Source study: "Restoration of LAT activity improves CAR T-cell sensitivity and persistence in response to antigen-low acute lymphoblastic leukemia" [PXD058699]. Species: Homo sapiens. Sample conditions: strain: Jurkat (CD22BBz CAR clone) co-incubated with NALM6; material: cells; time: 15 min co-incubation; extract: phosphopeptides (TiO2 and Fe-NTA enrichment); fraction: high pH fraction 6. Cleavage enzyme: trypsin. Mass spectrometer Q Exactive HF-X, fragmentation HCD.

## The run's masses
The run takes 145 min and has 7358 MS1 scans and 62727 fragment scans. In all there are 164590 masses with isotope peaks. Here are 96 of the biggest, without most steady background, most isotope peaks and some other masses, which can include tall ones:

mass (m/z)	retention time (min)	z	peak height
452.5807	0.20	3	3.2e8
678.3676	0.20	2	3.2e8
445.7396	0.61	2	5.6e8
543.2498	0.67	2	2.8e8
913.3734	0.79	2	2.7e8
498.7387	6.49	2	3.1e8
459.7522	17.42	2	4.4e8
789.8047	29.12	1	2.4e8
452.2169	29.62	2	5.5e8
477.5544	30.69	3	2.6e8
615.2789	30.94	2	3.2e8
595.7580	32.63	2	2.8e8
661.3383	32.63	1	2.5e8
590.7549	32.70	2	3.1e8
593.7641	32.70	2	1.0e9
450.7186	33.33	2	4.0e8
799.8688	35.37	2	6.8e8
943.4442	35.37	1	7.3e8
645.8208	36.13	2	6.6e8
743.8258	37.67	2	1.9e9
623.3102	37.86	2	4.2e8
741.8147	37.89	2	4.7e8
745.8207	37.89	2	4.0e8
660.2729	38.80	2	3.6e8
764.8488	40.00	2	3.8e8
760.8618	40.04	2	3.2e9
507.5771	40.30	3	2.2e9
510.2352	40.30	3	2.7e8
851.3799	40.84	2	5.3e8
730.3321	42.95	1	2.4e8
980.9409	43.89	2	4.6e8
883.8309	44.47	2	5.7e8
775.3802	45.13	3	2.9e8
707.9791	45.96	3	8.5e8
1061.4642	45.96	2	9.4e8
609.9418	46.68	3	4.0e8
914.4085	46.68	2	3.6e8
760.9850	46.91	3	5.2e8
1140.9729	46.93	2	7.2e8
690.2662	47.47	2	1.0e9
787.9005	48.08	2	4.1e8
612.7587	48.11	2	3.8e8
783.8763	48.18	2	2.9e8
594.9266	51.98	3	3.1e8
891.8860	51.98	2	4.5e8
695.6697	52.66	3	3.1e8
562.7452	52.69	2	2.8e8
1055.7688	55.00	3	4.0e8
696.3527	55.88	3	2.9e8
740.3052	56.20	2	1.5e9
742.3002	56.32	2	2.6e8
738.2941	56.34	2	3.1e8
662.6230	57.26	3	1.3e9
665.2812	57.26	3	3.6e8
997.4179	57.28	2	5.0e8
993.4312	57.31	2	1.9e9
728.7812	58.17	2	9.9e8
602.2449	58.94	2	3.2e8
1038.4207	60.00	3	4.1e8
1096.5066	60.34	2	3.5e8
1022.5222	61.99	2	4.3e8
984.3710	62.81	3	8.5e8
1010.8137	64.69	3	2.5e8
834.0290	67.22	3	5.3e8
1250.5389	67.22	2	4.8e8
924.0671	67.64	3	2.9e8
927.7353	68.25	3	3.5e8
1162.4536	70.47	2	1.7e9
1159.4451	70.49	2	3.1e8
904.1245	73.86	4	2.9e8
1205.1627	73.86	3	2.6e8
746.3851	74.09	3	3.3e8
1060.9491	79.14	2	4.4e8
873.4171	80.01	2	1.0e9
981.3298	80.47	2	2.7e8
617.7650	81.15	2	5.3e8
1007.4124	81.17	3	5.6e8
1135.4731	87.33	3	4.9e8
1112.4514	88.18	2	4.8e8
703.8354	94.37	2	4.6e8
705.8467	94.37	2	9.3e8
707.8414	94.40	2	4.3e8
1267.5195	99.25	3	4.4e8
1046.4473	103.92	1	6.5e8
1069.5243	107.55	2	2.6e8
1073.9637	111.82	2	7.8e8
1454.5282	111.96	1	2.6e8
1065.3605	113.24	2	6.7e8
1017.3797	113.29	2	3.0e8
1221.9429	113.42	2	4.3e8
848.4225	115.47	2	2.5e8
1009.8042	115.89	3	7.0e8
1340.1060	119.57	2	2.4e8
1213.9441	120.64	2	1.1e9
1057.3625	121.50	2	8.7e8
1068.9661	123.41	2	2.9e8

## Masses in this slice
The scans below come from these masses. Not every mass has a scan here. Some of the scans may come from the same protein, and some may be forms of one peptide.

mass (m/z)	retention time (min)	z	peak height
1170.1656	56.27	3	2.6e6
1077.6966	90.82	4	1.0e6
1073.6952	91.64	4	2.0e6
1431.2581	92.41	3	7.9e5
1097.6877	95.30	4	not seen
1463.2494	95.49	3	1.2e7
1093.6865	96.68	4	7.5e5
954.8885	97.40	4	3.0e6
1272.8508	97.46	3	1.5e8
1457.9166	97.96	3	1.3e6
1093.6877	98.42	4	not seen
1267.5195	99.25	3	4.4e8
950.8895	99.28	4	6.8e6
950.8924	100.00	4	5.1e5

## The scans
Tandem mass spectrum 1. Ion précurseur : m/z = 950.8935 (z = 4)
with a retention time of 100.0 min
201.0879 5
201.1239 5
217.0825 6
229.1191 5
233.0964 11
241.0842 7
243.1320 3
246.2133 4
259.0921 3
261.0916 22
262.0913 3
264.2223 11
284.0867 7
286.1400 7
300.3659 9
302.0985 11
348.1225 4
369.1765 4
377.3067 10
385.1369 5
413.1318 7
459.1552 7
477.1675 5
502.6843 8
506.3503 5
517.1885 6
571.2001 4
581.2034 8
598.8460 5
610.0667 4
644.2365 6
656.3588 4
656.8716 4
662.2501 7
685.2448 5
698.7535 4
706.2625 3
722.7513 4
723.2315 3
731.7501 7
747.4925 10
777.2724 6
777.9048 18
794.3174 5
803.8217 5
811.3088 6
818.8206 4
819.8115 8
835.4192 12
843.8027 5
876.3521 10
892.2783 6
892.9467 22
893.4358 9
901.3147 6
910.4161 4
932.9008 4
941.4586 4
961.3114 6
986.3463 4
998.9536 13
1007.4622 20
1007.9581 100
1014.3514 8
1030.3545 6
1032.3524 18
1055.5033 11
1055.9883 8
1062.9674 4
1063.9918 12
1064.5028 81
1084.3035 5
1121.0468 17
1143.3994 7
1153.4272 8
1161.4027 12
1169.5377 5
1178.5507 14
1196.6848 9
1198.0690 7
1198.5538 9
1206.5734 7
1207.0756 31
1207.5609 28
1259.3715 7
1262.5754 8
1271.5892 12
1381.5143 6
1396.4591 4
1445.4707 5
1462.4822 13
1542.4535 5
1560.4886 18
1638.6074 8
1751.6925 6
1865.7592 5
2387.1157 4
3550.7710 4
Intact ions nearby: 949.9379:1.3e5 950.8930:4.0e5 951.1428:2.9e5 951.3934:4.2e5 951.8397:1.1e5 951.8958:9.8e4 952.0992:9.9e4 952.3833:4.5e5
Proposed peptides:
#1 MESEGGADDS[Phospho]AEEGDLLDDDDNEDR[Label:13C(6)]GDDQLELIK[Label:2H(4)] | 99%
From: Heterogeneous nuclear ribonucleoproteins C1/C2 (HNRNPC, P07910)
Fragment annotation: y2 = 264.2223 | y3 = 377.3067 | y4 = 506.3503 | y6 = 747.4925 | y10 = 1196.6848 | y10^2+ = 598.8460 | y11^2+ = 656.3588 | y13^2+ = 777.9048 | y14^2+ = 835.4192 | y15^2+ = 892.9467 | y17^2+ = 1007.9581 | y18^2+ = 1064.5028 | y19^2+ = 1121.0468 | y20^2+ = 1178.5507 | y21^2+ = 1207.0756 | y22^2+ = 1271.5892 | b2 = 261.0916 | b3 = 348.1225 | b4 = 477.1675 | b7 = 662.2501 | b8 = 777.2724 | b12 = 1259.3715 | b15 = 1560.4886 | y2-H2O = 246.2133 | y17-H2O^2+ = 998.9536 | y18-H2O^2+ = 1055.5033 | y18-NH3^2+ = 1055.9883 | y20-H2O^2+ = 1169.5377 | y21-H2O^2+ = 1198.0690 | y21-NH3^2+ = 1198.5538 | y22-H2O^2+ = 1262.5754 | b4-H2O = 459.1552 | b7-H2O = 644.2365 | b10-H3PO4 = 961.3114 | b11-H3PO4 = 1032.3524 | b12-H3PO4 = 1161.4027 | b15-H3PO4 = 1462.4822 | b15-H2O = 1542.4535 | a2 = 233.0964 | int(AE) = 201.0879 | int(DL-CO) = 201.1239 | int(ES) = 217.0825 | int(DL) = 229.1191 | int(EE-H2O) = 241.0842 | int(LE) = 243.1320 | int(EE) = 259.0921 | int(GDL) = 286.1400 | int(ADD) = 302.0985

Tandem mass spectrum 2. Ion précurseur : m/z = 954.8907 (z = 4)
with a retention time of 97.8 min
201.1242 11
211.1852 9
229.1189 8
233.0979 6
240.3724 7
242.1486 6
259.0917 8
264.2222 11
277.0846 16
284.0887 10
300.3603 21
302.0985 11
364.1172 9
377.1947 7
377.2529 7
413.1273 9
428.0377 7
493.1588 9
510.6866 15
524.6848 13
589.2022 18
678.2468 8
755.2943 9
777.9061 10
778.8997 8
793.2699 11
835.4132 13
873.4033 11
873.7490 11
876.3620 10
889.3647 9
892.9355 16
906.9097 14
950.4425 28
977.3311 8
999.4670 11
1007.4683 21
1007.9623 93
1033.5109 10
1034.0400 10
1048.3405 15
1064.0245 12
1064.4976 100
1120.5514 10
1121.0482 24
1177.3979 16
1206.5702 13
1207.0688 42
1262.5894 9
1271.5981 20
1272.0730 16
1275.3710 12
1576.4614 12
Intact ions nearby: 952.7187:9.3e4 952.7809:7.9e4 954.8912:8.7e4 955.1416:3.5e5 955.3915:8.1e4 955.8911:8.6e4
Compared with scan 1, the neutral mass is about 15.99 Da heavier. Shared peaks include scan 1's y13^2+, y14^2+, y15^2+, y17^2+, y18^2+, y19^2+, y21^2+ and y22^2+. Moved by the same mass: that scan's b2 to 277.0846, b3 to 364.1172, b4 to 493.1588, b7 to 678.2468, b8 to 793.2699.
Proposed peptides:
#1 M[Oxidation]ESEGGADDS[Phospho]AEEGDLLDDDDNEDR[Label:13C(6)]GDDQLELIK[Label:2H(4)] | 99%
From: Heterogeneous nuclear ribonucleoproteins C1/C2 (HNRNPC, P07910)
Fragment annotation: y2 = 264.2222 | y13^2+ = 777.9061 | y14^2+ = 835.4132 | y15^2+ = 892.9355 | y16^2+ = 950.4425 | y17^2+ = 1007.9623 | y18^2+ = 1064.4976 | y19^2+ = 1121.0482 | y21^2+ = 1207.0688 | y22^2+ = 1271.5981 | b2 = 277.0846 | b3 = 364.1172 | b4 = 493.1588 | b7 = 678.2468 | b8 = 793.2699 | b12 = 1275.3710 | b15 = 1576.4614 | y22-H2O^2+ = 1262.5894 | b6-H2O = 589.2022 | b10-H3PO4 = 977.3311 | b11-H3PO4 = 1048.3405 | b12-H3PO4 = 1177.3979 | int(DL-CO) = 201.1242 | int(DL) = 229.1189 | int(QL) = 242.1486 | int(EE) = 259.0917 | int(ADD) = 302.0985

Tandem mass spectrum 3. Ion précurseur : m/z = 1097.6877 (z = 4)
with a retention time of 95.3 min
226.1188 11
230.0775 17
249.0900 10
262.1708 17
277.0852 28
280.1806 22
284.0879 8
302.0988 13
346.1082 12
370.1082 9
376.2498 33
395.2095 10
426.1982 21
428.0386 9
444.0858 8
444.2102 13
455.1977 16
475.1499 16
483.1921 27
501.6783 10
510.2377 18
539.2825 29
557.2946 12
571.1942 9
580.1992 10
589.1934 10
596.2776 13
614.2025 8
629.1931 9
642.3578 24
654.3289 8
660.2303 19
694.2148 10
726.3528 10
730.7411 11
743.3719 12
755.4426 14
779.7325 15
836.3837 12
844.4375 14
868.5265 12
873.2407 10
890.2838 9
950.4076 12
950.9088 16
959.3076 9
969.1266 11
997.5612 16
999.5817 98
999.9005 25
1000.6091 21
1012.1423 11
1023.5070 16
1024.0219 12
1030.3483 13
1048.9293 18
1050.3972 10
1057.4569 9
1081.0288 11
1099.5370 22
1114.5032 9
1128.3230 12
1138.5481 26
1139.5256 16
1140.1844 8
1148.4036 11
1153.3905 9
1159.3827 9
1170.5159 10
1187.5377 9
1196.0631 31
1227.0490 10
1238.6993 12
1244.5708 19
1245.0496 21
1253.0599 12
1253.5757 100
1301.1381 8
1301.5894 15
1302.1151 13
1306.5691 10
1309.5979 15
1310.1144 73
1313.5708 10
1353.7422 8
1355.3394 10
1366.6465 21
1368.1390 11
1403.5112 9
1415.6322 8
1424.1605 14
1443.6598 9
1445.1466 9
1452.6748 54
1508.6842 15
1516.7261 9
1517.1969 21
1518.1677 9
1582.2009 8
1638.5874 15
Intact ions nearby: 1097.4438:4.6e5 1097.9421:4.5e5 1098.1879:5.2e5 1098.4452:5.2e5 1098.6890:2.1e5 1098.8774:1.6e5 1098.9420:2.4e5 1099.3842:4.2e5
Proposed peptides:
#1 M[Oxidation]ES[Phospho]EGGADDS[Phospho]AEEGDLLDDDDNEDR[Label:13C(6)]GDDQLELIK[Label:2H(4)]DDEK[Label:2H(4)] | 99%
From: Heterogeneous nuclear ribonucleoproteins C1/C2 (HNRNPC, P07910)
Fragment annotation: y2 = 280.1806 | y3 = 395.2095 | y4 = 510.2377 | y5 = 642.3578 | y6 = 755.4426 | y7 = 868.5265 | y8 = 997.5612 | y10 = 1238.6993 | y11 = 1353.7422 | y17^2+ = 1023.5070 | y18^2+ = 1081.0288 | y19^2+ = 1138.5481 | y20^2+ = 1196.0631 | y21^2+ = 1253.5757 | y22^2+ = 1310.1144 | y23^2+ = 1366.6465 | y24^2+ = 1424.1605 | y25^2+ = 1452.6748 | y26^2+ = 1517.1969 | b2 = 277.0852 | b3 = 444.0858 | b8 = 873.2407 | b12 = 1355.3394 | y2-H2O = 262.1708 | y20-NH3^2+ = 1187.5377 | y21-H2O^2+ = 1244.5708 | y21-NH3^2+ = 1245.0496 | y22-NH3^2+ = 1301.5894 | y24-NH3^2+ = 1415.6322 | y25-H2O^2+ = 1443.6598 | y26-NH3^2+ = 1508.6842 | b3-H3PO4 = 346.1082 | b4-H3PO4 = 475.1499 | b6-H3PO4 = 589.1934 | b7-H3PO4 = 660.2303 | b7-CH4SO = 694.2148 | b9-H3PO4 = 890.2838 | b11-H3PO4 = 1128.3230 | a2 = 249.0900 | int(DN) = 230.0775 | int(ADD) = 302.0988

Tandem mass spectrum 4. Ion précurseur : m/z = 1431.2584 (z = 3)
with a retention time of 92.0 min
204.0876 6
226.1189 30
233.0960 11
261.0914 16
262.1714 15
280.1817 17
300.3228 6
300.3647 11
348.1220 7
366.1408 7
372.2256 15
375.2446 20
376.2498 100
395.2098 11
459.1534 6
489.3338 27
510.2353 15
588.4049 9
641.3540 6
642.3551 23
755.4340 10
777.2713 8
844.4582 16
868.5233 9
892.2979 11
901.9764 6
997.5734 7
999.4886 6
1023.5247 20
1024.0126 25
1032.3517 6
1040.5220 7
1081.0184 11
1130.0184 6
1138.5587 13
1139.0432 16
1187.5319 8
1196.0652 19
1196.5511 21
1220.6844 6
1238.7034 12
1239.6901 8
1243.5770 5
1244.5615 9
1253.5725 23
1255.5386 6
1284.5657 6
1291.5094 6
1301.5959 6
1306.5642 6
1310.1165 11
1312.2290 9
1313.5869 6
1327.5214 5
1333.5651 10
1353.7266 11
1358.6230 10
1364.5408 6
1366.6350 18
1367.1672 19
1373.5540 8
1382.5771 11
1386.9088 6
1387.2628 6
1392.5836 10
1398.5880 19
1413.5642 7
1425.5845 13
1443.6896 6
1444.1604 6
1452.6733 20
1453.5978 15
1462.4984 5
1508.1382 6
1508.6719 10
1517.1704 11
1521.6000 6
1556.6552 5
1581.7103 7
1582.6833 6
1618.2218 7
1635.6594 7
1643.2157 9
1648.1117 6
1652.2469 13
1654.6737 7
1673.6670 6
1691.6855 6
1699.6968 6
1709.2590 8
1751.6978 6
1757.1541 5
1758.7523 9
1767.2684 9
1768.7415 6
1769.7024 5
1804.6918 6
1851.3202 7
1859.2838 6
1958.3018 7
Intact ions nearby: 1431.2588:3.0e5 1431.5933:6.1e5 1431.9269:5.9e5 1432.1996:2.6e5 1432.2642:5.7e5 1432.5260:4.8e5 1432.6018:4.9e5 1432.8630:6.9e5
Relative to scan 3, the neutral mass is about 95.97 Da lighter. Recurring here: scan 3's y18^2+, y19^2+, y20^2+, y21^2+, y22^2+, y23^2+, y25^2+ and y26^2+. Shifted by that mass: that scan's b3 to 348.1220, b8 to 777.2713.
Proposed peptides:
#1 MESEGGADDS[Phospho]AEEGDLLDDDDNEDR[Label:13C(6)]GDDQLELIK[Label:2H(4)]DDEK[Label:2H(4)] | 99%
From: Heterogeneous nuclear ribonucleoproteins C1/C2 (HNRNPC, P07910)
Fragment annotation: y2 = 280.1817 | y3 = 395.2098 | y4 = 510.2353 | y5 = 642.3551 | y6 = 755.4340 | y7 = 868.5233 | y8 = 997.5734 | y10 = 1238.7034 | y11 = 1353.7266 | y14^2+ = 844.4582 | y15^2+ = 901.9764 | y17^2+ = 1023.5247 | y18^2+ = 1081.0184 | y19^2+ = 1138.5587 | y20^2+ = 1196.0652 | y21^2+ = 1253.5725 | y22^2+ = 1310.1165 | y23^2+ = 1366.6350 | y25^2+ = 1452.6733 | y26^2+ = 1517.1704 | y27^2+ = 1581.7103 | b2 = 261.0914 | b3 = 348.1220 | b8 = 777.2713 | b9 = 892.2979 | b30^2+ = 1648.1117 | y2-H2O = 262.1714 | y10-H2O = 1220.6844 | y19-NH3^2+ = 1130.0184 | y20-NH3^2+ = 1187.5319 | y21-H2O^2+ = 1244.5615 | y22-NH3^2+ = 1301.5959 | y25-H2O^2+ = 1443.6896 | y25-NH3^2+ = 1444.1604 | y26-NH3^2+ = 1508.6719 | y30-H3PO4^2+ = 1709.2590 | y34-H3PO4^2+ = 1859.2838 | b4-H2O = 459.1534 | b11-H3PO4 = 1032.3517 | b15-H3PO4 = 1462.4984 | a2 = 233.0960 | prec-H3PO4^3+ = 1398.5880 | prec-NH3^3+ = 1425.5845

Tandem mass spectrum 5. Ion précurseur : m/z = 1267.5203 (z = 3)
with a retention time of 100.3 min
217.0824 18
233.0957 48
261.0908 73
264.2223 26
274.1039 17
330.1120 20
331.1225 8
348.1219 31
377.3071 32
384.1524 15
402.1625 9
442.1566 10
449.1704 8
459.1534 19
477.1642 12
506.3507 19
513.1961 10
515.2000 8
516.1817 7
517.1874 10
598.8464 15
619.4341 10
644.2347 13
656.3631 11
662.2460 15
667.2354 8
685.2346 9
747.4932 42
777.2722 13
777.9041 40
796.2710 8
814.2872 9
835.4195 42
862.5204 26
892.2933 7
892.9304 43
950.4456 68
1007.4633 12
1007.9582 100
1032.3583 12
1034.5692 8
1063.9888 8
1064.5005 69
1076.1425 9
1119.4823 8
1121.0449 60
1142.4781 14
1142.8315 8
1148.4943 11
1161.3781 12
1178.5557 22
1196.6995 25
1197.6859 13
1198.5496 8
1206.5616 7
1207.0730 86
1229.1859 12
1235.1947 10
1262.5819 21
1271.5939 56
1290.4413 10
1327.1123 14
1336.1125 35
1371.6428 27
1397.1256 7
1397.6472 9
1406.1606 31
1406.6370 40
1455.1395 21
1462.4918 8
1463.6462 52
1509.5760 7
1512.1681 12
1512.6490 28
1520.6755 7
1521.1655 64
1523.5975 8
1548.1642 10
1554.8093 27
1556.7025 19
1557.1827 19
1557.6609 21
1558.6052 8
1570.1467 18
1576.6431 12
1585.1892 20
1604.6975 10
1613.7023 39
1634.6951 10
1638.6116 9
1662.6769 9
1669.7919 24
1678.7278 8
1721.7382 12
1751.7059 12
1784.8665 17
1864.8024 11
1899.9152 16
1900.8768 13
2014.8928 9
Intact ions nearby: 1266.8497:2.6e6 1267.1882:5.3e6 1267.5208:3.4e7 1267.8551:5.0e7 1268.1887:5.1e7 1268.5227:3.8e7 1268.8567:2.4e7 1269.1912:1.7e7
Same neutral mass as scan 1, at another charge and at about the same time. Shared peaks include that scan's y14^2+, y15^2+, y17^2+, y18^2+, y19^2+, y20^2+, y21^2+ and y22^2+.
Proposed peptides:
#1 MESEGGADDS[Phospho]AEEGDLLDDDDNEDR[Label:13C(6)]GDDQLELIK[Label:2H(4)] | 99%
From: Heterogeneous nuclear ribonucleoproteins C1/C2 (HNRNPC, P07910)
Fragment annotation: y2 = 264.2223 | y3 = 377.3071 | y4 = 506.3507 | y5 = 619.4341 | y6 = 747.4932 | y7 = 862.5204 | y9 = 1034.5692 | y10 = 1196.6995 | y10^2+ = 598.8464 | y11^2+ = 656.3631 | y13 = 1554.8093 | y13^2+ = 777.9041 | y14^2+ = 835.4195 | y15 = 1784.8665 | y15^2+ = 892.9304 | y16^2+ = 950.4456 | y17 = 2014.8928 | y17^2+ = 1007.9582 | y18^2+ = 1064.5005 | y19^2+ = 1121.0449 | y20^2+ = 1178.5557 | y21^2+ = 1207.0730 | y22^2+ = 1271.5939 | y23^2+ = 1336.1125 | y24^2+ = 1371.6428 | y25^2+ = 1455.1395 | y26^2+ = 1512.6490 | y27^2+ = 1570.1467 | y30^2+ = 1662.6769 | b2 = 261.0908 | b3 = 348.1219 | b4 = 477.1642 | b7 = 662.2460 | b8 = 777.2722 | b9 = 892.2933 | y21-NH3^2+ = 1198.5496 | y22-H2O^2+ = 1262.5819 | y23-H2O^2+ = 1327.1123 | y25-H3PO4^2+ = 1406.1606 | y26-H3PO4^2+ = 1463.6462 | y27-H3PO4^2+ = 1521.1655 | y28-H3PO4^2+ = 1556.7025 | y29-H3PO4^2+ = 1585.1892 | y30-H3PO4^2+ = 1613.7023 | y32-H3PO4^2+ = 1721.7382 | b3-H2O = 330.1120 | b4-H2O = 459.1534 | b5-H2O = 516.1817 | b7-H2O = 644.2347 | b11-H3PO4 = 1032.3583 | b13-H3PO4 = 1290.4413 | b15-H3PO4 = 1462.4918 | a2 = 233.0957 | a4 = 449.1704 | int(ES) = 217.0824 | int(SEG) = 274.1039

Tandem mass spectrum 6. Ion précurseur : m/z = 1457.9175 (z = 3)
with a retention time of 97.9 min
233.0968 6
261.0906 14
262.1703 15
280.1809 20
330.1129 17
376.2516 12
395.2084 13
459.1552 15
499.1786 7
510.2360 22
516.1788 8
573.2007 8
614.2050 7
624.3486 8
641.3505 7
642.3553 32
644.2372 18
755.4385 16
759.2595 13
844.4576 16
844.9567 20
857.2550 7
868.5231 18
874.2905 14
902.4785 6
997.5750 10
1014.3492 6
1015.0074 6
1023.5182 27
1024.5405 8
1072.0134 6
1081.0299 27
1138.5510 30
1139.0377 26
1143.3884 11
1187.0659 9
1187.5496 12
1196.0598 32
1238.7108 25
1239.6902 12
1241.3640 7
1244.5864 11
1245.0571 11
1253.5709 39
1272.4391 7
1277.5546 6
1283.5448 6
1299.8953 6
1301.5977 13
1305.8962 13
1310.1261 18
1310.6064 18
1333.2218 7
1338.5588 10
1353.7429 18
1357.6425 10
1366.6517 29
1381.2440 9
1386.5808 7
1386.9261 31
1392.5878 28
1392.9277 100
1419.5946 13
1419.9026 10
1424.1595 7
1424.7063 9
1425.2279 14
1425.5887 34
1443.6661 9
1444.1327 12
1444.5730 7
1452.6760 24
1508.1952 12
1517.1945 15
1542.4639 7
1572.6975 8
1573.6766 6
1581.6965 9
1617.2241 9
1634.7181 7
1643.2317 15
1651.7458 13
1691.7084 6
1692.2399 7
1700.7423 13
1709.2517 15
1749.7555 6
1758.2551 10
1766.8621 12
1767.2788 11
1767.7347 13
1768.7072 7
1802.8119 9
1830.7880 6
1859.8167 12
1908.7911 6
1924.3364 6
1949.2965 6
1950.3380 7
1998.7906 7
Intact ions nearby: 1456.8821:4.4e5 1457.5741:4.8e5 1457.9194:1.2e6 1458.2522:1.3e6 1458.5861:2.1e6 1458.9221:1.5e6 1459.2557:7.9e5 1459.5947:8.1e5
Compared with scan 4, this peptide measures about 79.98 Da heavier. Recurring here: that scan's y18^2+, y19^2+, y20^2+, y21^2+, y22^2+, y23^2+, y25^2+ and y26^2+.
Proposed peptides:
#1 MES[Phospho]EGGADDS[Phospho]AEEGDLLDDDDNEDR[Label:13C(6)]GDDQLELIK[Label:2H(4)]DDEK[Label:2H(4)] | 99%
From: Heterogeneous nuclear ribonucleoproteins C1/C2 (HNRNPC, P07910)
Fragment annotation: y2 = 280.1809 | y3 = 395.2084 | y4 = 510.2360 | y5 = 642.3553 | y6 = 755.4385 | y7 = 868.5231 | y8 = 997.5750 | y10 = 1238.7108 | y11 = 1353.7429 | y14^2+ = 844.4576 | y17^2+ = 1023.5182 | y18^2+ = 1081.0299 | y19^2+ = 1138.5510 | y20^2+ = 1196.0598 | y21^2+ = 1253.5709 | y22^2+ = 1310.1261 | y23^2+ = 1366.6517 | y24^2+ = 1424.1595 | y25^2+ = 1452.6760 | y26^2+ = 1517.1945 | y28^2+ = 1617.2241 | y29^2+ = 1700.7423 | y30^2+ = 1758.2551 | b2 = 261.0906 | y2-H2O = 262.1703 | y5-H2O = 624.3486 | y17-NH3^2+ = 1015.0074 | y18-H2O^2+ = 1072.0134 | y20-NH3^2+ = 1187.5496 | y21-NH3^2+ = 1245.0571 | y22-NH3^2+ = 1301.5977 | y23-H2O^2+ = 1357.6425 | y25-H2O^2+ = 1443.6661 | y26-H2O^2+ = 1508.1952 | y27-H2O^2+ = 1572.6975 | y29-H3PO4^2+ = 1651.7458 | y29-NH3^2+ = 1692.2399 | y30-H3PO4^2+ = 1709.2517 | y30-NH3^2+ = 1749.7555 | y33-H3PO4^2+ = 1830.7880 | b3-H3PO4 = 330.1129 | b4-H3PO4 = 459.1552 | b5-H3PO4 = 516.1788 | b6-H3PO4 = 573.2007 | b7-H3PO4 = 644.2372 | b8-H3PO4 = 759.2595 | b9-H3PO4 = 874.2905 | b12-H3PO4 = 1241.3640 | b15-H3PO4 = 1542.4639 | a2 = 233.0968 | y14^2+ 13C = 844.9567

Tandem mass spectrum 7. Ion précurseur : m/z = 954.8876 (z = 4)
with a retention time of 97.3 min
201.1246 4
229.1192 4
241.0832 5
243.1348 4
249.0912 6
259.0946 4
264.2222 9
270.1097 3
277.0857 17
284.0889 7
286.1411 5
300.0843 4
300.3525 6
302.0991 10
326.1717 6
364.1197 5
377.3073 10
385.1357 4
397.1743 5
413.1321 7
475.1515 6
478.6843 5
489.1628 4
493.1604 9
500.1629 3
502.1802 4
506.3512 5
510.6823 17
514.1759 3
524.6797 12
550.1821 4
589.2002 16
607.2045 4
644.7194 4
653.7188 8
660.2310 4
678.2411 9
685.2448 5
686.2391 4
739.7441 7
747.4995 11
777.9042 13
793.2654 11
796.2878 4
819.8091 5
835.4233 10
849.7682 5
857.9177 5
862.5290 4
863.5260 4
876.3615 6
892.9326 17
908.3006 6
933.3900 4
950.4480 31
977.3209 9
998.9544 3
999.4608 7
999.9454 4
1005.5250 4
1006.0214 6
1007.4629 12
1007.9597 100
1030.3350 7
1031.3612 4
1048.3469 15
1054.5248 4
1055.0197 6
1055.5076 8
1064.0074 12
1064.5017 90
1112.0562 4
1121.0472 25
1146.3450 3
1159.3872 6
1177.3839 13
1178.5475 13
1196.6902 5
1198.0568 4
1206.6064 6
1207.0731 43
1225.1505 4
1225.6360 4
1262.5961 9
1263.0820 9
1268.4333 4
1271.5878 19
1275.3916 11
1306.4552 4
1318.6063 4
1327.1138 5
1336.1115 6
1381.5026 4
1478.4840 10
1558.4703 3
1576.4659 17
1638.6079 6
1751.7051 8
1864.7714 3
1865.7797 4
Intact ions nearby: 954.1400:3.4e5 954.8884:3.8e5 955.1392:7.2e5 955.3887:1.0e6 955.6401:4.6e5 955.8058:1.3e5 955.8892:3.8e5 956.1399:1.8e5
The same precursor as scan 2. Recurring here: scan 2's y14^2+, y15^2+, y16^2+, y17^2+, y18^2+, y19^2+, y21^2+ and y22^2+.
Proposed peptides:
#1 M[Oxidation]ESEGGADDS[Phospho]AEEGDLLDDDDNEDR[Label:13C(6)]GDDQLELIK[Label:2H(4)] | 99%
From: Heterogeneous nuclear ribonucleoproteins C1/C2 (HNRNPC, P07910)
Fragment annotation: y2 = 264.2222 | y3 = 377.3073 | y4 = 506.3512 | y6 = 747.4995 | y7 = 862.5290 | y10 = 1196.6902 | y13^2+ = 777.9042 | y14^2+ = 835.4233 | y15^2+ = 892.9326 | y16^2+ = 950.4480 | y17^2+ = 1007.9597 | y18^2+ = 1064.5017 | y19^2+ = 1121.0472 | y20^2+ = 1178.5475 | y21^2+ = 1207.0731 | y22^2+ = 1271.5878 | y23^2+ = 1336.1115 | b2 = 277.0857 | b3 = 364.1197 | b4 = 493.1604 | b5 = 550.1821 | b6 = 607.2045 | b7 = 678.2411 | b8 = 793.2654 | b9 = 908.3006 | b15 = 1576.4659 | y17-H2O^2+ = 998.9544 | y18-H2O^2+ = 1055.5076 | y21-H2O^2+ = 1198.0568 | y22-H2O^2+ = 1262.5961 | y22-NH3^2+ = 1263.0820 | y23-H2O^2+ = 1327.1138 | b4-H2O = 475.1515 | b6-H2O = 589.2002 | b7-H2O = 660.2310 | b10-H3PO4 = 977.3209 | b11-H3PO4 = 1048.3469 | b15-H3PO4 = 1478.4840 | b15-H2O = 1558.4703 | a2 = 249.0912 | int(DL-CO) = 201.1246 | int(DL) = 229.1192 | int(EE-H2O) = 241.0832 | int(LE) = 243.1348 | int(EE) = 259.0946 | int(GDL) = 286.1411 | int(ADD) = 302.0991 | y7 13C = 863.5260 | y17-H2O^2+ 13C = 999.4608

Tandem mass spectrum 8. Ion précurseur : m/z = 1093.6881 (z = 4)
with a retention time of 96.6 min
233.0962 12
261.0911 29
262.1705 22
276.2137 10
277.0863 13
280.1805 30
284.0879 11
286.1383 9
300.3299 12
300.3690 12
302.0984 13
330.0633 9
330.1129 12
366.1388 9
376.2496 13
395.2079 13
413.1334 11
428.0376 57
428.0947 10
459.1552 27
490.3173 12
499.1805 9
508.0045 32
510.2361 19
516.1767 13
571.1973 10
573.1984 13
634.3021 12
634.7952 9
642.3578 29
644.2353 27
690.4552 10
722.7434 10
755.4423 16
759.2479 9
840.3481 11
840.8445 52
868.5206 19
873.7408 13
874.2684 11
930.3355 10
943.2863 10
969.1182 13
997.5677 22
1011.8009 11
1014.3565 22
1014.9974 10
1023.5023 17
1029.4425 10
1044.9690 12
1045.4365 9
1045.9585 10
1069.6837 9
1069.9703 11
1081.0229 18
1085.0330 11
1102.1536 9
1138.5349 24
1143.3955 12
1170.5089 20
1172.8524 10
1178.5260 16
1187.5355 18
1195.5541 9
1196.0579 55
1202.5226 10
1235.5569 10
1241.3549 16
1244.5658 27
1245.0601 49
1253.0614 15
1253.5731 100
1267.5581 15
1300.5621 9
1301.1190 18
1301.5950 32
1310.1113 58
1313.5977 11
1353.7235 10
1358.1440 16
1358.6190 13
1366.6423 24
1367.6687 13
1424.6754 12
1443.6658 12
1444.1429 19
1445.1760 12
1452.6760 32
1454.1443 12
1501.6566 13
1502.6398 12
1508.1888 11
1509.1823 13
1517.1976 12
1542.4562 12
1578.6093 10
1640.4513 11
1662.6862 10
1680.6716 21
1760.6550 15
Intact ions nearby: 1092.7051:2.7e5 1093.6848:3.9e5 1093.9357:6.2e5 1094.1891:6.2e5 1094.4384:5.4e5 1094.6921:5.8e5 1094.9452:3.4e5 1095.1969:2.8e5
The same neutral mass as scan 6, at another charge. Recurring here: that scan's y18^2+, y19^2+, y20^2+, y21^2+, y22^2+, y23^2+, y25^2+ and y26^2+.
Proposed peptides:
#1 MES[Phospho]EGGADDS[Phospho]AEEGDLLDDDDNEDR[Label:13C(6)]GDDQLELIK[Label:2H(4)]DDEK[Label:2H(4)] | 99%
From: Heterogeneous nuclear ribonucleoproteins C1/C2 (HNRNPC, P07910)
Fragment annotation: y2 = 280.1805 | y3 = 395.2079 | y4 = 510.2361 | y5 = 642.3578 | y6 = 755.4423 | y7 = 868.5206 | y8 = 997.5677 | y11 = 1353.7235 | y17^2+ = 1023.5023 | y18^2+ = 1081.0229 | y19^2+ = 1138.5349 | y20^2+ = 1196.0579 | y21^2+ = 1253.5731 | y22^2+ = 1310.1113 | y22^3+ = 873.7408 | y23^2+ = 1366.6423 | y25^2+ = 1452.6760 | y26^2+ = 1517.1976 | y26^3+ = 1011.8009 | b2 = 261.0911 | b3 = 428.0947 | b15 = 1640.4513 | y2-H2O = 262.1705 | y17-NH3^2+ = 1014.9974 | y20-NH3^2+ = 1187.5355 | y21-H2O^2+ = 1244.5658 | y21-NH3^2+ = 1245.0601 | y22-H2O^2+ = 1301.1190 | y22-NH3^2+ = 1301.5950 | y23-NH3^2+ = 1358.1440 | y25-H2O^2+ = 1443.6658 | y25-NH3^2+ = 1444.1429 | y26-H2O^2+ = 1508.1888 | b3-H3PO4 = 330.1129 | b4-H3PO4 = 459.1552 | b5-H3PO4 = 516.1767 | b6-H3PO4 = 573.1984 | b7-H3PO4 = 644.2353 | b8-H3PO4 = 759.2479 | b12-H3PO4 = 1241.3549 | b15-H3PO4 = 1542.4562 | a2 = 233.0962 | int(GDL) = 286.1383 | int(ADD) = 302.0984

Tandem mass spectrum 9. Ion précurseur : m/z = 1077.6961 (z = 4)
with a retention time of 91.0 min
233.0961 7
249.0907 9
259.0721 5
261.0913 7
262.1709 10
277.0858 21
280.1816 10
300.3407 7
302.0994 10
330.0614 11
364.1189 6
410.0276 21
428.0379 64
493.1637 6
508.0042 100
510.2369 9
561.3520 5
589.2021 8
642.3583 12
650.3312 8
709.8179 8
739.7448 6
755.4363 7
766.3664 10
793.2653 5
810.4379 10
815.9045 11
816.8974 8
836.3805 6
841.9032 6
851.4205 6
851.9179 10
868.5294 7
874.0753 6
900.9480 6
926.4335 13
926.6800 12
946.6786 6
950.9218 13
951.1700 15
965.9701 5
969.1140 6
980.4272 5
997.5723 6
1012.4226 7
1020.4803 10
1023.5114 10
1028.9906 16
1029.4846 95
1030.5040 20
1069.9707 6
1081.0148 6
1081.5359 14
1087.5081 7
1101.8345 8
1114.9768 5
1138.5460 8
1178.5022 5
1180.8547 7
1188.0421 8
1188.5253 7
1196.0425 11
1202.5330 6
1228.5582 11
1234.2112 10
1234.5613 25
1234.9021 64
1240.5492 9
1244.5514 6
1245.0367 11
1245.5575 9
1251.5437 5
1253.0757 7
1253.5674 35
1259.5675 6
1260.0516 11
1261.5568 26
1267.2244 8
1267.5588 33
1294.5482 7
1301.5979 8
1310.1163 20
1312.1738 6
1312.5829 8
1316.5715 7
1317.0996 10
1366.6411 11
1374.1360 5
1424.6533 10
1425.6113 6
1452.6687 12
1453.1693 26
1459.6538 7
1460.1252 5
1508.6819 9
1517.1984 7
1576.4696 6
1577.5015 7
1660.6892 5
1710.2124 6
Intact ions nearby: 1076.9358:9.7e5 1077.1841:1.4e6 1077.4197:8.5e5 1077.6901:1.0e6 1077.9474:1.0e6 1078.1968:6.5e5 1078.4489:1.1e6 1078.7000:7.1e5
Relative to scan 3, the neutral mass is about 79.97 Da lighter. Recurring here: that scan's y18^2+, y19^2+, y20^2+, y21^2+, y22^2+, y23^2+, y25^2+ and y26^2+. Moved by the same mass: that scan's b3 to 364.1189, b8 to 793.2653.
Proposed peptides:
#1 M[Oxidation]ESEGGADDS[Phospho]AEEGDLLDDDDNEDR[Label:13C(6)]GDDQLELIK[Label:2H(4)]DDEK[Label:2H(4)] | 98%
From: Heterogeneous nuclear ribonucleoproteins C1/C2 (HNRNPC, P07910)
Fragment annotation: y2 = 280.1816 | y4 = 510.2369 | y5 = 642.3583 | y6 = 755.4363 | y7 = 868.5294 | y8 = 997.5723 | y17^2+ = 1023.5114 | y18^2+ = 1081.0148 | y19^2+ = 1138.5460 | y20^2+ = 1196.0425 | y21^2+ = 1253.5674 | y22^2+ = 1310.1163 | y23^2+ = 1366.6411 | y25^2+ = 1452.6687 | y26^2+ = 1517.1984 | b2 = 277.0858 | b3 = 364.1189 | b4 = 493.1637 | b8 = 793.2653 | b15 = 1576.4696 | y2-H2O = 262.1709 | y21-H2O^2+ = 1244.5514 | y21-NH3^2+ = 1245.0367 | y22-NH3^2+ = 1301.5979 | y26-NH3^2+ = 1508.6819 | b2-H2O = 259.0721 | b6-H2O = 589.2021 | a2 = 249.0907 | int(ADD) = 302.0994 | y25^2+ 13C = 1453.1693

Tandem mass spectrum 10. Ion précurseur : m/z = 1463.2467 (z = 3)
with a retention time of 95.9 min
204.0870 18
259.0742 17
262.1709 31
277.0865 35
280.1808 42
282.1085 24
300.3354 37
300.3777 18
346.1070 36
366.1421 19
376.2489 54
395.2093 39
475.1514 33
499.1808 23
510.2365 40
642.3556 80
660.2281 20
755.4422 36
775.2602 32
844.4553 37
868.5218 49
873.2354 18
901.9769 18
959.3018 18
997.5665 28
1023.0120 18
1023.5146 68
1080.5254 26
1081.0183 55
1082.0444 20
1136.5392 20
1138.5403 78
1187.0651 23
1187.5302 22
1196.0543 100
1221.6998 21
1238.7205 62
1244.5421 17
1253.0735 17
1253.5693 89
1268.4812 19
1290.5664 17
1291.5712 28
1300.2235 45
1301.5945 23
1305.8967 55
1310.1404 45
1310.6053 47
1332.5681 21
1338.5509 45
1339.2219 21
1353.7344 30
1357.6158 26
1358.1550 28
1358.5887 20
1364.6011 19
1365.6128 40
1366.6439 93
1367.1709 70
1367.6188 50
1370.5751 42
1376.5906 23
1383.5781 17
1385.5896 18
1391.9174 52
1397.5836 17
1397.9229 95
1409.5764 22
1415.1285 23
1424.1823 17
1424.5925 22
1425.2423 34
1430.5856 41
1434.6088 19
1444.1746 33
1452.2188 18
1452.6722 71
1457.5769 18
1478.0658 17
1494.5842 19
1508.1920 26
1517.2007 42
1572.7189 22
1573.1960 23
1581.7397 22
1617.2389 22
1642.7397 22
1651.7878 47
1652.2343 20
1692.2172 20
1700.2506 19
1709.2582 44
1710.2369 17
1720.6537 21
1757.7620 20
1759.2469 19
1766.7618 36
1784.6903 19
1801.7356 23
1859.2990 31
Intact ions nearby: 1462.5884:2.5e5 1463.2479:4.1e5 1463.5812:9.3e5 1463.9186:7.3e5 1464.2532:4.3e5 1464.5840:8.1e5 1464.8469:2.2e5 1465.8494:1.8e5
The same neutral mass as scan 3, in a different charge state. Shared peaks include that scan's y18^2+, y19^2+, y20^2+, y21^2+, y23^2+, y24^2+, y25^2+ and y26^2+.
Proposed peptides:
#1 M[Oxidation]ES[Phospho]EGGADDS[Phospho]AEEGDLLDDDDNEDR[Label:13C(6)]GDDQLELIK[Label:2H(4)]DDEK[Label:2H(4)] | 99%
From: Heterogeneous nuclear ribonucleoproteins C1/C2 (HNRNPC, P07910)
Fragment annotation: y2 = 280.1808 | y3 = 395.2093 | y4 = 510.2365 | y5 = 642.3556 | y6 = 755.4422 | y7 = 868.5218 | y8 = 997.5665 | y10 = 1238.7205 | y11 = 1353.7344 | y14^2+ = 844.4553 | y15^2+ = 901.9769 | y17^2+ = 1023.5146 | y18^2+ = 1081.0183 | y19^2+ = 1138.5403 | y20^2+ = 1196.0543 | y21^2+ = 1253.5693 | y23^2+ = 1366.6439 | y24^2+ = 1424.1823 | y25^2+ = 1452.6722 | y26^2+ = 1517.2007 | y27^2+ = 1581.7397 | y28^2+ = 1617.2389 | b2 = 277.0865 | b8 = 873.2354 | y2-H2O = 262.1709 | y10-NH3 = 1221.6998 | y20-H2O^2+ = 1187.0651 | y20-NH3^2+ = 1187.5302 | y22-NH3^2+ = 1301.5945 | y23-NH3^2+ = 1358.1550 | y25-NH3^2+ = 1444.1746 | y26-H2O^2+ = 1508.1920 | y27-H2O^2+ = 1572.7189 | y27-NH3^2+ = 1573.1960 | y29-NH3^2+ = 1692.2172 | y30-H3PO4^2+ = 1709.2582 | y31-H3PO4^2+ = 1766.7618 | y34-H3PO4^2+ = 1859.2990 | b2-H2O = 259.0742 | b3-H3PO4 = 346.1070 | b4-H3PO4 = 475.1514 | b7-H3PO4 = 660.2281 | b8-H3PO4 = 775.2602 | prec-H3PO4^3+ = 1430.5856 | prec-NH3^3+ = 1457.5769

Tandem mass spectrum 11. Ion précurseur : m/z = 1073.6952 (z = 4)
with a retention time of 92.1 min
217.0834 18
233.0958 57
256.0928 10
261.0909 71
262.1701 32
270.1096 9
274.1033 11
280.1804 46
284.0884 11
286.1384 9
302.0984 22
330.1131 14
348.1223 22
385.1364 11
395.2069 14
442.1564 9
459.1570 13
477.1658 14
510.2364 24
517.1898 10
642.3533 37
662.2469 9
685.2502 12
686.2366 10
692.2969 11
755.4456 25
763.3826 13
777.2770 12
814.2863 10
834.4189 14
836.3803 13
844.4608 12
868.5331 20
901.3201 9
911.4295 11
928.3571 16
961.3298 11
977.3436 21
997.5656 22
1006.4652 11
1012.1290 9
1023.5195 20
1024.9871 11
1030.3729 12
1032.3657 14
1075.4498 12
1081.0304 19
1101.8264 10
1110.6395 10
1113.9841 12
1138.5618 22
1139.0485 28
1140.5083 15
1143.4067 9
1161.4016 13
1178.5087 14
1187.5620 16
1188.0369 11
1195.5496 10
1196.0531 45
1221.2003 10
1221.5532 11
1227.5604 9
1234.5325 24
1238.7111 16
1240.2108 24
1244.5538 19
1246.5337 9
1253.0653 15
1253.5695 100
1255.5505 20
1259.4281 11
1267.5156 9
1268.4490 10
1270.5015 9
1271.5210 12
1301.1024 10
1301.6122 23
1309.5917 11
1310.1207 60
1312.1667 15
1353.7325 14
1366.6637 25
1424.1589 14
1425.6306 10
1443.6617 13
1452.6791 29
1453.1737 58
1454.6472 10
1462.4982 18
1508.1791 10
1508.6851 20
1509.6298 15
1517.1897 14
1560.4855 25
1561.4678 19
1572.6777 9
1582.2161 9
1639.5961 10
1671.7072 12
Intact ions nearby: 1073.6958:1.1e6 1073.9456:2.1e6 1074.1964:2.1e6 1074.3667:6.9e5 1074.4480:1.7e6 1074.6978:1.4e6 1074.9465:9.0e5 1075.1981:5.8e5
The same neutral mass as scan 4, in a different charge state and at about the same time. Recurring here: that scan's y18^2+, y19^2+, y20^2+, y21^2+, y22^2+, y23^2+, y25^2+ and y26^2+.
Proposed peptides:
#1 MESEGGADDS[Phospho]AEEGDLLDDDDNEDR[Label:13C(6)]GDDQLELIK[Label:2H(4)]DDEK[Label:2H(4)] | 99%
From: Heterogeneous nuclear ribonucleoproteins C1/C2 (HNRNPC, P07910)
Fragment annotation: y2 = 280.1804 | y3 = 395.2069 | y4 = 510.2364 | y5 = 642.3533 | y6 = 755.4456 | y7 = 868.5331 | y8 = 997.5656 | y9 = 1110.6395 | y10 = 1238.7111 | y11 = 1353.7325 | y13^2+ = 763.3826 | y14^2+ = 844.4608 | y17^2+ = 1023.5195 | y18^2+ = 1081.0304 | y19^2+ = 1138.5618 | y20^2+ = 1196.0531 | y21^2+ = 1253.5695 | y22^2+ = 1310.1207 | y23^2+ = 1366.6637 | y23^3+ = 911.4295 | y24^2+ = 1424.1589 | y25^2+ = 1452.6791 | y26^2+ = 1517.1897 | y32^3+ = 1234.5325 | b2 = 261.0909 | b3 = 348.1223 | b4 = 477.1658 | b7 = 662.2469 | b8 = 777.2770 | b15 = 1560.4855 | y2-H2O = 262.1701 | y20-NH3^2+ = 1187.5620 | y21-H2O^2+ = 1244.5538 | y22-H2O^2+ = 1301.1024 | y22-NH3^2+ = 1301.6122 | y25-H2O^2+ = 1443.6617 | y26-H2O^2+ = 1508.1791 | y26-NH3^2+ = 1508.6851 | b3-H2O = 330.1131 | b4-H2O = 459.1570 | b10-H3PO4 = 961.3298 | b11-H3PO4 = 1032.3657 | b12-H3PO4 = 1161.4016 | b15-H3PO4 = 1462.4982 | b30-NH3^2+ = 1639.5961 | a2 = 233.0958 | int(ES) = 217.0834 | int(SEG-H2O) = 256.0928 | int(SEG) = 274.1033 | int(GDL) = 286.1384 | int(ADD) = 302.0984 | y25^2+ 13C = 1453.1737

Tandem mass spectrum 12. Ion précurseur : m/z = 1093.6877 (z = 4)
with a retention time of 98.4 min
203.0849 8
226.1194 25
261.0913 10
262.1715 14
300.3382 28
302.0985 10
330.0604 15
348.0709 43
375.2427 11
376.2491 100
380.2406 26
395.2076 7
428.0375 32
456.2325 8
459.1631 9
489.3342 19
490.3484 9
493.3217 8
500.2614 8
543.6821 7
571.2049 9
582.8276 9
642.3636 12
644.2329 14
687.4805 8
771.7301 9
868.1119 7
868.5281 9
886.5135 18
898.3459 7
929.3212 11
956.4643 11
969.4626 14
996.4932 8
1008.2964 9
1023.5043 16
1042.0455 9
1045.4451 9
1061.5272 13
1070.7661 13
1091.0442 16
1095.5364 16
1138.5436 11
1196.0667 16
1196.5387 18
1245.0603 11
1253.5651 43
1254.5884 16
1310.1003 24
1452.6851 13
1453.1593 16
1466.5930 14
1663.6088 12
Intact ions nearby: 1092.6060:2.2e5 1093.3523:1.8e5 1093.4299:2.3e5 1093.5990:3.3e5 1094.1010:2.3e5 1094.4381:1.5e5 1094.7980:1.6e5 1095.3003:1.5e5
The same precursor as scan 8, but 2 min later. Recurring here: that scan's y5, y7, y17^2+, y19^2+, y20^2+, y21^2+, y22^2+ and y25^2+.
Proposed peptides:
#1 MES[Phospho]EGGADDS[Phospho]AEEGDLLDDDDNEDR[Label:13C(6)]GDDQLELIK[Label:2H(4)]DDEK[Label:2H(4)] | 90%
From: Heterogeneous nuclear ribonucleoproteins C1/C2 (HNRNPC, P07910)
Fragment annotation: y3 = 395.2076 | y5 = 642.3636 | y7 = 868.5281 | y17^2+ = 1023.5043 | y19^2+ = 1138.5436 | y20^2+ = 1196.0667 | y21^2+ = 1253.5651 | y22^2+ = 1310.1003 | y25^2+ = 1452.6851 | b2 = 261.0913 | y2-H2O = 262.1715 | y21-NH3^2+ = 1245.0603 | b4-H3PO4 = 459.1631 | b7-H3PO4 = 644.2329 | int(ADD) = 302.0985

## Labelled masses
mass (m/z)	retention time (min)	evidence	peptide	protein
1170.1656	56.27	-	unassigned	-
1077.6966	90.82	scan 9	M[Oxidation]ESEGGADDS[Phospho]AEEGDLLDDDDNEDR[Label:13C(6)]GDDQLELIK[Label:2H(4)]DDEK[Label:2H(4)]	HNRNPC
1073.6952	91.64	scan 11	MESEGGADDS[Phospho]AEEGDLLDDDDNEDR[Label:13C(6)]GDDQLELIK[Label:2H(4)]DDEK[Label:2H(4)]	HNRNPC
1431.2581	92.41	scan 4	MESEGGADDS[Phospho]AEEGDLLDDDDNEDR[Label:13C(6)]GDDQLELIK[Label:2H(4)]DDEK[Label:2H(4)]	HNRNPC
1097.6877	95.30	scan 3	M[Oxidation]ES[Phospho]EGGADDS[Phospho]AEEGDLLDDDDNEDR[Label:13C(6)]GDDQLELIK[Label:2H(4)]DDEK[Label:2H(4)]	HNRNPC
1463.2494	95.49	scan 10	M[Oxidation]ES[Phospho]EGGADDS[Phospho]AEEGDLLDDDDNEDR[Label:13C(6)]GDDQLELIK[Label:2H(4)]DDEK[Label:2H(4)]	HNRNPC
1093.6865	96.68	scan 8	MES[Phospho]EGGADDS[Phospho]AEEGDLLDDDDNEDR[Label:13C(6)]GDDQLELIK[Label:2H(4)]DDEK[Label:2H(4)]	HNRNPC
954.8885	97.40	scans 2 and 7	M[Oxidation]ESEGGADDS[Phospho]AEEGDLLDDDDNEDR[Label:13C(6)]GDDQLELIK[Label:2H(4)]	HNRNPC
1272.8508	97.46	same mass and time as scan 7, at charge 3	M[Oxidation]ESEGGADDS[Phospho]AEEGDLLDDDDNEDR[Label:13C(6)]GDDQLELIK[Label:2H(4)]	HNRNPC
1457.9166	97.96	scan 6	MES[Phospho]EGGADDS[Phospho]AEEGDLLDDDDNEDR[Label:13C(6)]GDDQLELIK[Label:2H(4)]DDEK[Label:2H(4)]	HNRNPC
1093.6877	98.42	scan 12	MES[Phospho]EGGADDS[Phospho]AEEGDLLDDDDNEDR[Label:13C(6)]GDDQLELIK[Label:2H(4)]DDEK[Label:2H(4)]	HNRNPC
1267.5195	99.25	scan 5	MESEGGADDS[Phospho]AEEGDLLDDDDNEDR[Label:13C(6)]GDDQLELIK[Label:2H(4)]	HNRNPC
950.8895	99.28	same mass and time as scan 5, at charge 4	MESEGGADDS[Phospho]AEEGDLLDDDDNEDR[Label:13C(6)]GDDQLELIK[Label:2H(4)]	HNRNPC
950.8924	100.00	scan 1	MESEGGADDS[Phospho]AEEGDLLDDDDNEDR[Label:13C(6)]GDDQLELIK[Label:2H(4)]	HNRNPC

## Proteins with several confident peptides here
- Scans 1, 2, 3, 4, 5, 6, 7, 8, 9, 10, 11 and 12: 2 peptides of Heterogeneous nuclear ribonucleoproteins C1/C2 (HNRNPC, P07910). These scans cover residues 251-288 of its 306 residues.